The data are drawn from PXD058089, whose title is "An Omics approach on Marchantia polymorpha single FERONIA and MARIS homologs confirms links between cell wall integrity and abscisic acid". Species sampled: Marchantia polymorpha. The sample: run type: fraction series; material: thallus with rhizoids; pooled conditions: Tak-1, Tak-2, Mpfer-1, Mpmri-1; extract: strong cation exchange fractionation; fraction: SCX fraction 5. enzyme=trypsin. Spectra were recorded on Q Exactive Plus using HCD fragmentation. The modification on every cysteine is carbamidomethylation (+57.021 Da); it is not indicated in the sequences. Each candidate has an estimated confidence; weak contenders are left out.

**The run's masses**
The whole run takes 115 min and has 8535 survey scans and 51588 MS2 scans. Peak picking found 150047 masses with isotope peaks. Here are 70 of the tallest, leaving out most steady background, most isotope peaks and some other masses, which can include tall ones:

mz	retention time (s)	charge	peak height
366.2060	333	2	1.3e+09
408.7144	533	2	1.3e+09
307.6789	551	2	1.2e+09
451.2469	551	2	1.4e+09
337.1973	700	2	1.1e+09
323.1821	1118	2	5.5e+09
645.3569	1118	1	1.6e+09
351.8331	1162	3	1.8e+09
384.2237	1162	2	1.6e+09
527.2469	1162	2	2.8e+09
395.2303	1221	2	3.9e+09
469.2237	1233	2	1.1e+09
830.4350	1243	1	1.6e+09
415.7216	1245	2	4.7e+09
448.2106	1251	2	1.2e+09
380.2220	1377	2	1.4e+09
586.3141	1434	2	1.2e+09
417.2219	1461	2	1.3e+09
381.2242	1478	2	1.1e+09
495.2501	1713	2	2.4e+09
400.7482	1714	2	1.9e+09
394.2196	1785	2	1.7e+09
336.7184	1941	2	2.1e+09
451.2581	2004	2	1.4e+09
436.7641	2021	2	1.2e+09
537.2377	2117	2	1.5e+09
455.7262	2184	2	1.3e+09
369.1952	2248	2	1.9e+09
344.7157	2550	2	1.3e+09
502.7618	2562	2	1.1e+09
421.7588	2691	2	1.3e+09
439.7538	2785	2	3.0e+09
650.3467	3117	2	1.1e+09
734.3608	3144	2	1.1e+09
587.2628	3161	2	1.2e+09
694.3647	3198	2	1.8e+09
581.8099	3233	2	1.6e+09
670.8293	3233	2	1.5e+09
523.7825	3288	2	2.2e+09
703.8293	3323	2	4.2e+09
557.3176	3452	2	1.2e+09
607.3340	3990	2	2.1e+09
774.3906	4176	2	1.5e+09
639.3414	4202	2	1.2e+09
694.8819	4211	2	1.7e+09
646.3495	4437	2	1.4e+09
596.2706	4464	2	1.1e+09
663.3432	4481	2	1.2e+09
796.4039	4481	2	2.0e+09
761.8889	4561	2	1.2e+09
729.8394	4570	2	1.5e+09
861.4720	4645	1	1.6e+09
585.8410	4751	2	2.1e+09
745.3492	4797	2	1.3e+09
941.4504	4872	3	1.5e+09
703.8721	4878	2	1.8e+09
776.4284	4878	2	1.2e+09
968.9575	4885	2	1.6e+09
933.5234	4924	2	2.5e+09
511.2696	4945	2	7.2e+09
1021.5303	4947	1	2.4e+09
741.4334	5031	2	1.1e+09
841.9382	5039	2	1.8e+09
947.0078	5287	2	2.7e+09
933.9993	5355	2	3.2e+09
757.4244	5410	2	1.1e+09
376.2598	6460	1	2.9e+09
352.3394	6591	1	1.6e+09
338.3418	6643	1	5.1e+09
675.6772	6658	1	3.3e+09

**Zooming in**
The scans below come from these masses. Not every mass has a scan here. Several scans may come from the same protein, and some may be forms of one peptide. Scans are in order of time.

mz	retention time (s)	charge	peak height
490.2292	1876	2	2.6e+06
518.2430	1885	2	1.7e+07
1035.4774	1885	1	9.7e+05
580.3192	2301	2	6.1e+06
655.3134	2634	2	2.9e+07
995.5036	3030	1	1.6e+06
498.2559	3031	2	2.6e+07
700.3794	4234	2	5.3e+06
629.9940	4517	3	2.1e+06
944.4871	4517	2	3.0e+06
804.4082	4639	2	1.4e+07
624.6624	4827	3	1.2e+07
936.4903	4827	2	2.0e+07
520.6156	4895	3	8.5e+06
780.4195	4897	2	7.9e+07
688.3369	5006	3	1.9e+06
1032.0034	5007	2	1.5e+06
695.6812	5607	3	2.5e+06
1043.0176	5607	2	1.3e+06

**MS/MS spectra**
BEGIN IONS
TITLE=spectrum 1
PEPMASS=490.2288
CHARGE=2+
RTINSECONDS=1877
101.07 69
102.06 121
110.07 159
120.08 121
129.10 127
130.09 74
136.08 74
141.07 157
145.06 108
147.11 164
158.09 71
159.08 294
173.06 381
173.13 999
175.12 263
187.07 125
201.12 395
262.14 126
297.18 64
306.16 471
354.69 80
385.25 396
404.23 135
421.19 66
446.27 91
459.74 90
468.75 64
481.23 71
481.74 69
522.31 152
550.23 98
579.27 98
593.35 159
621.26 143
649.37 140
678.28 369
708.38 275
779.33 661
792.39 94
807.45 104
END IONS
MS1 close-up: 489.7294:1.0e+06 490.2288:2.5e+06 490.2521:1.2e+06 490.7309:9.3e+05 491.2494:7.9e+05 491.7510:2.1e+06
Assignments: {"y1": 175.12, "y2": 306.16, "y3": 421.19, "y4": 550.23, "y5": 621.26, "y6": 678.28, "y7": 779.33, "b2": 201.12, "y1-NH3": 158.09, "a2": 173.13, "parent-H2O++": 481.23, "internal-TG-H2O": 141.07, "internal-TG": 159.08, "imm. E": 102.06}
Call: SLTGAEDMR
Estimated probability: 99%
Source protein: Mitochondrial fission protein ELM1 (AXG93_2960s1160, A0A176W7I0)

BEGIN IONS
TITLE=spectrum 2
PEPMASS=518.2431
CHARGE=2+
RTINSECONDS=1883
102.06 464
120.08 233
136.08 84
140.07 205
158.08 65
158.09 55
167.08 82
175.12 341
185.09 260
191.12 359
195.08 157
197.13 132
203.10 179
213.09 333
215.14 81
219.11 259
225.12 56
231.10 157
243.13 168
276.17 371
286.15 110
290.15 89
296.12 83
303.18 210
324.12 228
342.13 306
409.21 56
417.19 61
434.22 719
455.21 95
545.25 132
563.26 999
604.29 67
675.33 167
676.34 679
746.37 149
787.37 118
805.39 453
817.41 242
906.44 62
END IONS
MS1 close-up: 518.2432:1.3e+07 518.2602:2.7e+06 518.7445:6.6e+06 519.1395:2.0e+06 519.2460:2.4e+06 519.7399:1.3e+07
Assignments: {"y1": 175.12, "y2": 303.18, "y3": 434.22, "y4": 563.26, "y5": 676.34, "y6": 805.39, "y7": 906.44, "b2": 231.10, "y1-NH3": 158.09, "y2-NH3": 286.15, "y3-NH3": 417.19, "y4-H2O": 545.25, "y6-H2O": 787.37, "b2-H2O": 213.09, "b3-H2O": 342.13, "b4-H2O": 455.21, "a1": 102.06, "a2": 203.10, "internal-EL-CO": 215.14, "internal-EL-H2O": 225.12, "internal-EL": 243.13}
Call: ETELEMQR
Estimated probability: 99%
Source protein: Elongation factor Ts, mitochondrial (EFTS, A0A176WAV9)
Probable co-eluting peptide: AFAAAADAAEK (2+, m/z 518.26): b2 219.11, b3 290.15, y6 604.29, y7 675.33, y8 746.37, y9 817.41

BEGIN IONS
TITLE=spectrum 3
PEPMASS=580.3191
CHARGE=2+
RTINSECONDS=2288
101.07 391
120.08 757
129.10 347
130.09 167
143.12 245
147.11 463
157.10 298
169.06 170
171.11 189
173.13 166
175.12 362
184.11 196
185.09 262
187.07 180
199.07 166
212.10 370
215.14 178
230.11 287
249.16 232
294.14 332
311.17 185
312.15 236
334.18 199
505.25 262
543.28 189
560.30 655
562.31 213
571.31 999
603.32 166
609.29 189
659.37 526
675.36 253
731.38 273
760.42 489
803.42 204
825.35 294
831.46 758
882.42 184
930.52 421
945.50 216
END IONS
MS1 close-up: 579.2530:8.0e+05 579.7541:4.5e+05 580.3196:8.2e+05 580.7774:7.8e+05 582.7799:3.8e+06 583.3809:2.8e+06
Assignments: {"y1": 147.11, "y5": 560.30, "y6": 659.37, "y7": 760.42, "y8": 831.46, "y9": 930.52, "b2": 230.11, "y1-H2O": 129.10, "y1-NH3": 130.09, "y5-NH3": 543.28, "b2-H2O": 212.10, "b3-H2O": 311.17, "b3-NH3": 312.15, "b9-H2O": 882.42, "a1": 101.07, "parent-H2O++": 571.31, "internal-VA-CO": 143.12, "internal-VG": 157.10, "internal-GE-H2O": 169.06, "internal-VA": 171.11, "internal-GE": 187.07}
Call: QTVATVGENIK
Estimated probability: 99%
Source protein: Elongation factor Ts, mitochondrial (EFTS, A0A176WAV9)

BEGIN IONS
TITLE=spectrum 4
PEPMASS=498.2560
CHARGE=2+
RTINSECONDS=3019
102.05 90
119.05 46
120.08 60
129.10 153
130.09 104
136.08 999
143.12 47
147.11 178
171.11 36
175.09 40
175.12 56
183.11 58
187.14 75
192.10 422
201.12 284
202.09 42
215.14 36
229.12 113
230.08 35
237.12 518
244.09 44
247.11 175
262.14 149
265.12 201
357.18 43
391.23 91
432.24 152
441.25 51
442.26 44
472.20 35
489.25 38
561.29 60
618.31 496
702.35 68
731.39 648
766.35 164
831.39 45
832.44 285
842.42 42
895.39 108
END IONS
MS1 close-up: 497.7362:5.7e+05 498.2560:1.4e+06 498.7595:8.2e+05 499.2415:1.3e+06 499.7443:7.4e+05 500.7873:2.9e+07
Assignments: {"y1": 147.11, "y2": 262.14, "y4": 432.24, "y5": 561.29, "y6": 618.31, "y7": 731.39, "y8": 832.44, "b2": 265.12, "y1-H2O": 129.10, "y1-NH3": 130.09, "b2-H2O": 247.11, "b8-H2O": 831.39, "a2": 237.12, "parent-H2O++": 489.25, "internal-LG-CO": 143.12, "internal-LG": 171.11, "internal-TL-CO": 187.14, "internal-LD-CO": 201.12, "internal-TL": 215.14, "internal-LD": 229.12, "internal-GEG": 244.09, "internal-LGEG": 357.18, "imm. E": 102.05, "imm. Y": 136.08}
Call: YTLGEGLDK
Estimated probability: 99%
Source protein: Elongation factor Ts, mitochondrial (EFTS, A0A176WAV9)

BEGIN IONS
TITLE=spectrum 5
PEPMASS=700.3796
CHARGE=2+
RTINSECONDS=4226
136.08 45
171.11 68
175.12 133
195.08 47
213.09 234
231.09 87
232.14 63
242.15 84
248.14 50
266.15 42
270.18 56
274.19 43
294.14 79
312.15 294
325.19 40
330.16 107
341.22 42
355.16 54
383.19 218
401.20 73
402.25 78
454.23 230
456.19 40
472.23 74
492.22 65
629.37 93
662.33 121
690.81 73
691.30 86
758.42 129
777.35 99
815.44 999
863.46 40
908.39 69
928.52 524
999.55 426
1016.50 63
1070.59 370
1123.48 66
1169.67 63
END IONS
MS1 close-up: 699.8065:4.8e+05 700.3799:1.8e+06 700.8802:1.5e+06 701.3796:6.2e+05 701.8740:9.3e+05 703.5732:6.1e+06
Assignments: {"y1": 175.12, "y2": 274.19, "y3": 402.25, "y5": 629.37, "y6": 758.42, "y7": 815.44, "y8": 928.52, "y9": 999.55, "y10": 1070.59, "y11": 1169.67, "b2": 231.09, "b3": 330.16, "b4": 401.20, "b2-H2O": 213.09, "b3-H2O": 312.15, "b4-H2O": 383.19, "b5-H2O": 454.23, "internal-VA": 171.11, "internal-IQ": 242.15, "internal-IQV": 341.22}
Call: ETVAALGENIQVR
Estimated probability: 99%
Source protein: Elongation factor Ts, mitochondrial (EFTS, A0A176WAV9)
Probable co-eluting peptide: QFNTMDGIMEGR (2+, m/z 699.81): y2 232.14, y4 492.22, y6 662.33, y7 777.35, y8 908.39, y10 1123.48

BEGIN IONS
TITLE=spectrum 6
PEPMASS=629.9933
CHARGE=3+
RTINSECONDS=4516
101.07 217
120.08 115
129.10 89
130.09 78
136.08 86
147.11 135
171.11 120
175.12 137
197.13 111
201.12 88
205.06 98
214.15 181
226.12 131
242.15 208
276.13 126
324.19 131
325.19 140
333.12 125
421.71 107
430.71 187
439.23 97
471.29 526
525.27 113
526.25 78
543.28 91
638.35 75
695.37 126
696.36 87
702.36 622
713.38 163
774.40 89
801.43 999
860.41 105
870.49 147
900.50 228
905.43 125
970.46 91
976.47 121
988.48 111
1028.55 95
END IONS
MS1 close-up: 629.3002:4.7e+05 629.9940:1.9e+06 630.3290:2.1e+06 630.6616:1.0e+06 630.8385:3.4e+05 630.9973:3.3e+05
Assignments: {"y1": 147.11, "y4": 471.29, "y6": 702.36, "y7": 801.43, "y8": 900.50, "y9": 1028.55, "b2": 242.15, "b5": 543.28, "b7": 713.38, "b8": 860.41, "b9": 988.48, "y1-H2O": 129.10, "y1-NH3": 130.09, "b3-NH3": 324.19, "b5-H2O": 525.27, "b5-NH3": 526.25, "b6-H2O": 638.35, "b7-H2O": 695.37, "b9-H2O": 970.46, "a1": 101.07, "a2": 214.15, "internal-IG": 171.11, "internal-GM(+15.99)": 205.06, "internal-PQ": 226.12, "internal-PQV": 325.19, "internal-GM(+15.99)Q": 333.12}
Call: QLVSDIGM(+15.99)QVVACPQVK
Estimated probability: 99%
Source protein: Elongation factor Ts, mitochondrial (EFTS, A0A176WAV9)

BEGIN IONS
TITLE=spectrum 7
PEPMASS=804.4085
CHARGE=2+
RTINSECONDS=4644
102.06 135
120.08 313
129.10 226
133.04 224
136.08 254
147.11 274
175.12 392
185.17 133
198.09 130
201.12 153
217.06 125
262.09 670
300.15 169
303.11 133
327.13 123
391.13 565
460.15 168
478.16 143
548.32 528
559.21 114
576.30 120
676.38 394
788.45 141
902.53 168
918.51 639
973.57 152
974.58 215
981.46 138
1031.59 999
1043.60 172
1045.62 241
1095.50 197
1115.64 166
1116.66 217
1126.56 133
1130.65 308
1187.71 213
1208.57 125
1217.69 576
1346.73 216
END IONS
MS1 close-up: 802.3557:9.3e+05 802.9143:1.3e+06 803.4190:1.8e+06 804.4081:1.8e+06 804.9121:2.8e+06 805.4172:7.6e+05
Assignments: {"y1": 175.12, "y4": 548.32, "y5": 676.38, "y7": 918.51, "y8": 1031.59, "y9": 1130.65, "y10": 1217.69, "y11": 1346.73, "b2": 262.09, "b3": 391.13, "b4": 478.16, "b2-CH4SO": 198.09, "b3-CH4SO": 327.13, "b4-H2O": 460.15, "b5-H2O": 559.21, "imm. E": 102.06, "imm. Y": 136.08}
Call: M(+15.99)NESVLLEQPYIR
Estimated probability: 99%
Source protein: Elongation factor Ts, mitochondrial (EFTS, A0A176WAV9)

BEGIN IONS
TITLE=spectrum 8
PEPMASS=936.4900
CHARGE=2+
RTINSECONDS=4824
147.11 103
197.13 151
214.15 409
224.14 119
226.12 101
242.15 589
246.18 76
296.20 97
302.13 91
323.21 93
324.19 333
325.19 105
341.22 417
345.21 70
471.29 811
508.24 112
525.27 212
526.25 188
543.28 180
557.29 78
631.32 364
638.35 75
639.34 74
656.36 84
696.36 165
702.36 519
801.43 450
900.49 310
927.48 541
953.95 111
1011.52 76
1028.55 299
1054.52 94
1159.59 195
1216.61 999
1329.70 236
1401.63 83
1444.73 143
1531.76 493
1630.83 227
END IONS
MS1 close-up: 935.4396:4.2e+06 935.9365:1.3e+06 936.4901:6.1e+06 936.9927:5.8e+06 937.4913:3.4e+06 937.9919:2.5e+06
Relative to scan 6, this peptide measures about 15.99 Da lighter. The peaks in common include that scan's b2, b5, y1, y4, y6, y7, y8 and y9.
Assignments: {"y1": 147.11, "y2": 246.18, "y4": 471.29, "y5": 631.32, "y6": 702.36, "y7": 801.43, "y8": 900.49, "y9": 1028.55, "y10": 1159.59, "y11": 1216.61, "y12": 1329.70, "y13": 1444.73, "y14": 1531.76, "y15": 1630.83, "b2": 242.15, "b3": 341.22, "b5": 543.28, "b6": 656.36, "y9-NH3": 1011.52, "b2-H2O": 224.14, "b3-H2O": 323.21, "b3-NH3": 324.19, "b5-H2O": 525.27, "b5-NH3": 526.25, "b6-H2O": 638.35, "b6-NH3": 639.34, "b7-NH3": 696.36, "b10-NH3": 1054.52, "a2": 214.15, "parent-H2O++": 927.48, "internal-PQ": 226.12, "internal-VSD": 302.13, "internal-PQV": 325.19}
Call: QLVSDIGMQVVACPQVK
Estimated probability: 99%
Source protein: Elongation factor Ts, mitochondrial (EFTS, A0A176WAV9)

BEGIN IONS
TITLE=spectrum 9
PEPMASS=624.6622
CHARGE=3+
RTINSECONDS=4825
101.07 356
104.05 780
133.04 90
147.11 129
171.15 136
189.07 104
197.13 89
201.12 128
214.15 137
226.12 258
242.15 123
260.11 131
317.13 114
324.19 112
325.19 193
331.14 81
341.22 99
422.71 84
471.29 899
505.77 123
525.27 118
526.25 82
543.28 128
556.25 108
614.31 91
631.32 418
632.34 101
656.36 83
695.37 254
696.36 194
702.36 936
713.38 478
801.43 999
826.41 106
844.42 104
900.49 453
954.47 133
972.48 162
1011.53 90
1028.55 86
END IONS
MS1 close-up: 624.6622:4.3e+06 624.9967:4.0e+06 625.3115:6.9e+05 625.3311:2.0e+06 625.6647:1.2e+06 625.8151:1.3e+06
The same neutral mass as scan 8, in a different charge state and at about the same time. Recurring here: scan 8's b6, y1, y4, y5, y6, y7, y8 and y9.
Assignments: {"y1": 147.11, "y4": 471.29, "y5": 631.32, "y6": 702.36, "y7": 801.43, "y8": 900.49, "y9": 1028.55, "b2": 242.15, "b3": 341.22, "b5": 543.28, "b6": 656.36, "b7": 713.38, "b8": 844.42, "b9": 972.48, "y9-NH3": 1011.53, "b3-NH3": 324.19, "b5-H2O": 525.27, "b5-NH3": 526.25, "b7-H2O": 695.37, "b7-NH3": 696.36, "b8-H2O": 826.41, "b9-H2O": 954.47, "a1": 101.07, "a2": 214.15, "internal-GM": 189.07, "internal-PQ": 226.12, "internal-MQ": 260.11, "internal-GMQ": 317.13, "internal-PQV": 325.19, "internal-VAC": 331.14, "imm. M": 104.05, "imm. C(cam)": 133.04}
Call: QLVSDIGMQVVACPQVK
Estimated probability: 99%
Source protein: Elongation factor Ts, mitochondrial (EFTS, A0A176WAV9)

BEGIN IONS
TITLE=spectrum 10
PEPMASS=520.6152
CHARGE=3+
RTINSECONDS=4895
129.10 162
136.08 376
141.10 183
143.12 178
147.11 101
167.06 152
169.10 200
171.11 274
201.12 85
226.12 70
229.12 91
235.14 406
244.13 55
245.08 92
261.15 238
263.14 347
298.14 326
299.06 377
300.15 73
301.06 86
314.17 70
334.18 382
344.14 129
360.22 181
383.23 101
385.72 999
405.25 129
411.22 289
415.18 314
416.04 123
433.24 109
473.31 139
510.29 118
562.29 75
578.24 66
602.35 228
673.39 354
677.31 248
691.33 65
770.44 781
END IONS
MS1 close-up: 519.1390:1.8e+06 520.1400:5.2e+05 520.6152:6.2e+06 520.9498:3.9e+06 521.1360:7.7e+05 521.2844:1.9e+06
Assignments: {"y1": 147.11, "y2": 261.15, "y3": 360.22, "y4": 473.31, "y5": 602.35, "y6": 673.39, "y7": 770.44, "y7++": 385.72, "b2": 263.14, "b3": 334.18, "b4": 433.24, "b5": 562.29, "b6": 677.31, "y1-H2O": 129.10, "y2-NH3": 244.13, "a2": 235.14, "a4": 405.25, "internal-PA-CO": 141.10, "internal-VA-CO": 143.12, "internal-PA": 169.10, "internal-VA": 171.11, "internal-VE-CO": 201.12, "internal-VE": 229.12, "internal-ED": 245.08, "internal-PAE": 298.14, "internal-AVE": 300.15, "internal-AEI": 314.17, "internal-VED": 344.14, "internal-IPAE": 411.22, "internal-AVED": 415.18, "internal-PAEIV": 510.29, "imm. Y": 136.08}
Call: YVAVEDIPAEIVNK
Estimated probability: 99%
Source protein: Elongation factor Ts, mitochondrial (EFTS, A0A176WAV9)

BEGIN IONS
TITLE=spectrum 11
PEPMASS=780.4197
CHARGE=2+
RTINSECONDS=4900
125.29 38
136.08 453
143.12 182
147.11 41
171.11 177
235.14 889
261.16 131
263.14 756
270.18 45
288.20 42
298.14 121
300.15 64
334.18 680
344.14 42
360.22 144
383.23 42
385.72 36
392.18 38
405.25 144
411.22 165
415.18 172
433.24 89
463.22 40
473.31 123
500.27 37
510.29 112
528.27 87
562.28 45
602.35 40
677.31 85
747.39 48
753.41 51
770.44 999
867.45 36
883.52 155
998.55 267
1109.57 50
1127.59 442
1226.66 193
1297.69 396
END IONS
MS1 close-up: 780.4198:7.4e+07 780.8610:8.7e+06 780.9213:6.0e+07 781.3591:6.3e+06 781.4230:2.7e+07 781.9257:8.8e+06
The same neutral mass as scan 10, in a different charge state and at about the same time. The peaks in common include that scan's b6, y1, y2, y3, y4, y5, y7 and y7++.
Assignments: {"y1": 147.11, "y2": 261.16, "y3": 360.22, "y4": 473.31, "y5": 602.35, "y7": 770.44, "y7++": 385.72, "y8": 883.52, "y9": 998.55, "y10": 1127.59, "y11": 1226.66, "y12": 1297.69, "b2": 263.14, "b3": 334.18, "b4": 433.24, "b5": 562.28, "b6": 677.31, "y7-NH3": 753.41, "a2": 235.14, "a4": 405.25, "internal-VA-CO": 143.12, "internal-VA": 171.11, "internal-VAV": 270.18, "internal-PAE": 298.14, "internal-AVE": 300.15, "internal-VED": 344.14, "internal-IPAE": 411.22, "internal-AVED": 415.18, "internal-PAEIV": 510.29, "imm. Y": 136.08}
Call: YVAVEDIPAEIVNK
Estimated probability: 99%
Source protein: Elongation factor Ts, mitochondrial (EFTS, A0A176WAV9)

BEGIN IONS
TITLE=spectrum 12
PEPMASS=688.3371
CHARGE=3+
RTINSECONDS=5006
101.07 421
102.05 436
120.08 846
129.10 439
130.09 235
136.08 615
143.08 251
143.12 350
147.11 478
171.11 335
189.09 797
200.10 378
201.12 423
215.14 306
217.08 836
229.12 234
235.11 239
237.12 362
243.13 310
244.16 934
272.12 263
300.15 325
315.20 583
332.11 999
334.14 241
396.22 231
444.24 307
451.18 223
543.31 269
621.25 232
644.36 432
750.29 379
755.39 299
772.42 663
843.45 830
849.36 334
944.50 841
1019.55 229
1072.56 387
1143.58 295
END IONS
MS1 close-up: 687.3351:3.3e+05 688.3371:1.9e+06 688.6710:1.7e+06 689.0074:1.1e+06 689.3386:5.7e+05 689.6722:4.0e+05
Assignments: {"y1": 147.11, "y2": 244.16, "y3": 315.20, "y4": 444.24, "y5": 543.31, "y6": 644.36, "y7": 772.42, "y8": 843.45, "y9": 944.50, "y10": 1072.56, "b2": 217.08, "b3": 332.11, "b6": 621.25, "b7": 750.29, "b8": 849.36, "y1-H2O": 129.10, "y1-NH3": 130.09, "y7-NH3": 755.39, "a2": 189.09, "internal-AA": 143.08, "internal-VA-CO": 143.12, "internal-VA": 171.11, "internal-AQ": 200.10, "internal-TV": 201.12, "internal-EV": 229.12, "internal-AAE": 272.12, "internal-AEV": 300.15, "internal-DFA": 334.14, "imm. Q": 101.07, "imm. E": 102.05, "imm. F": 120.08}
Call: SEDFAAEVAAQTAQTVEAPK
Estimated probability: 99%
Source protein: Elongation factor Ts, mitochondrial (EFTS, A0A176WAV9)

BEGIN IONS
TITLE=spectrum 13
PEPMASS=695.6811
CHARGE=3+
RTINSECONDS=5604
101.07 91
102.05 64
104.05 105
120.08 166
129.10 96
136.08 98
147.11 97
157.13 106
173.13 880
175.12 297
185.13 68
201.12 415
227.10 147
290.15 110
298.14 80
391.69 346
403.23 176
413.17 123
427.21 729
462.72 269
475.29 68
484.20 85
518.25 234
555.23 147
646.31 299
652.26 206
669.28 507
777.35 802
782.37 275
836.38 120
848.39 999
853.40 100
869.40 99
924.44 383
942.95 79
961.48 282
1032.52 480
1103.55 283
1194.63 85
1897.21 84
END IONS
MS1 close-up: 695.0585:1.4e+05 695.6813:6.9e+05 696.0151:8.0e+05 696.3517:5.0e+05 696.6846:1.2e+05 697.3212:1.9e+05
Assignments: {"y1": 175.12, "y2": 290.15, "y3": 403.23, "y4": 518.25, "y5": 646.31, "y6": 777.35, "y7": 848.39, "y8": 961.48, "y9": 1032.52, "y10": 1103.55, "y18++": 942.95, "b2": 201.12, "b9": 869.40, "a2": 173.13, "internal-IA-CO": 157.13, "internal-IA": 185.13, "internal-PE": 227.10, "internal-PEA": 298.14, "internal-PEAD": 413.17, "internal-PEADA": 484.20, "imm. Q": 101.07, "imm. E": 102.05, "imm. M": 104.05}
Call: TVPEADAANIAAIAMQDIDR
Estimated probability: 99%
Source protein: Mitochondrial fission protein ELM1 (AXG93_2960s1160, A0A176W7I0)

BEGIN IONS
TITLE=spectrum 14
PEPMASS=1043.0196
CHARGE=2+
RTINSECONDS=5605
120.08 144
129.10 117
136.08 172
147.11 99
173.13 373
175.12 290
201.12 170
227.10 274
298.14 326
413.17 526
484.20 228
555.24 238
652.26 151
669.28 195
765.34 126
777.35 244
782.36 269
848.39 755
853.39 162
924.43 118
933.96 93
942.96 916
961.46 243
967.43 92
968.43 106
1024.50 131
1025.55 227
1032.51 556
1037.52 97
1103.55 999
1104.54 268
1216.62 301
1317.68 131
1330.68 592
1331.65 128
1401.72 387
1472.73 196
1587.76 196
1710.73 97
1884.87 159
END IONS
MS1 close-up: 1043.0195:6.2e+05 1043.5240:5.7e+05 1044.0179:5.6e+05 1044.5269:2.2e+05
Same neutral mass as scan 13, in a different charge state and at about the same time. Shared peaks include that scan's b2, y1, y6, y7, y8, y9, y10 and y18++.
Assignments: {"y1": 175.12, "y6": 777.35, "y7": 848.39, "y8": 961.46, "y9": 1032.51, "y10": 1103.55, "y11": 1216.62, "y12": 1330.68, "y13": 1401.72, "y14": 1472.73, "y15": 1587.76, "y18++": 942.96, "b2": 201.12, "y18-H2O++": 933.96, "a2": 173.13, "internal-PE": 227.10, "internal-PEA": 298.14, "internal-PEAD": 413.17, "internal-PEADA": 484.20, "internal-PEADAA": 555.24}
Call: TVPEADAANIAAIAMQDIDR
Estimated probability: 99%
Source protein: Mitochondrial fission protein ELM1 (AXG93_2960s1160, A0A176W7I0)

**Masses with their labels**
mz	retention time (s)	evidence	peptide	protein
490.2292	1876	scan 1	SLTGAEDMR	Mitochondrial fission protein ELM1 (A0A176W7I0)
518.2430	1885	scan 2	ETELEMQR	EFTS
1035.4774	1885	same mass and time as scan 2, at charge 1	ETELEMQR	EFTS
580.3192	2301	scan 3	QTVATVGENIK	EFTS
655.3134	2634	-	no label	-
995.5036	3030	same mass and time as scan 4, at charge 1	YTLGEGLDK	EFTS
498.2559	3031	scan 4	YTLGEGLDK	EFTS
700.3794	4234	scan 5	ETVAALGENIQVR	EFTS
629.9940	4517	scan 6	QLVSDIGM(+15.99)QVVACPQVK	EFTS
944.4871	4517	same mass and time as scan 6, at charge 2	QLVSDIGM(+15.99)QVVACPQVK	EFTS
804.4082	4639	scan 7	M(+15.99)NESVLLEQPYIR	EFTS
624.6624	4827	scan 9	QLVSDIGMQVVACPQVK	EFTS
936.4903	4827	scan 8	QLVSDIGMQVVACPQVK	EFTS
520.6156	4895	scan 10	YVAVEDIPAEIVNK	EFTS
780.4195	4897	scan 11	YVAVEDIPAEIVNK	EFTS
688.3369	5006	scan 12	SEDFAAEVAAQTAQTVEAPK	EFTS
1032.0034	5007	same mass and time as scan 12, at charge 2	SEDFAAEVAAQTAQTVEAPK	EFTS
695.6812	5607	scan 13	TVPEADAANIAAIAMQDIDR	Mitochondrial fission protein ELM1 (A0A176W7I0)
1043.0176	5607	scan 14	TVPEADAANIAAIAMQDIDR	Mitochondrial fission protein ELM1 (A0A176W7I0)

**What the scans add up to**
- Scans 1, 13 and 14: 2 peptides of Mitochondrial fission protein ELM1 (AXG93_2960s1160, A0A176W7I0). These scans cover residues 186-205 and 450-458 of its 487 residues.
- Scans 2, 3, 4, 5, 6, 7, 8, 9, 10, 11 and 12: 8 peptides of Elongation factor Ts, mitochondrial (EFTS, A0A176WAV9). These scans cover residues 1076-1114, 1137-1149, 1161-1171, 1178-1186, 1188-1207 and 1414-1426 of its 1456 residues.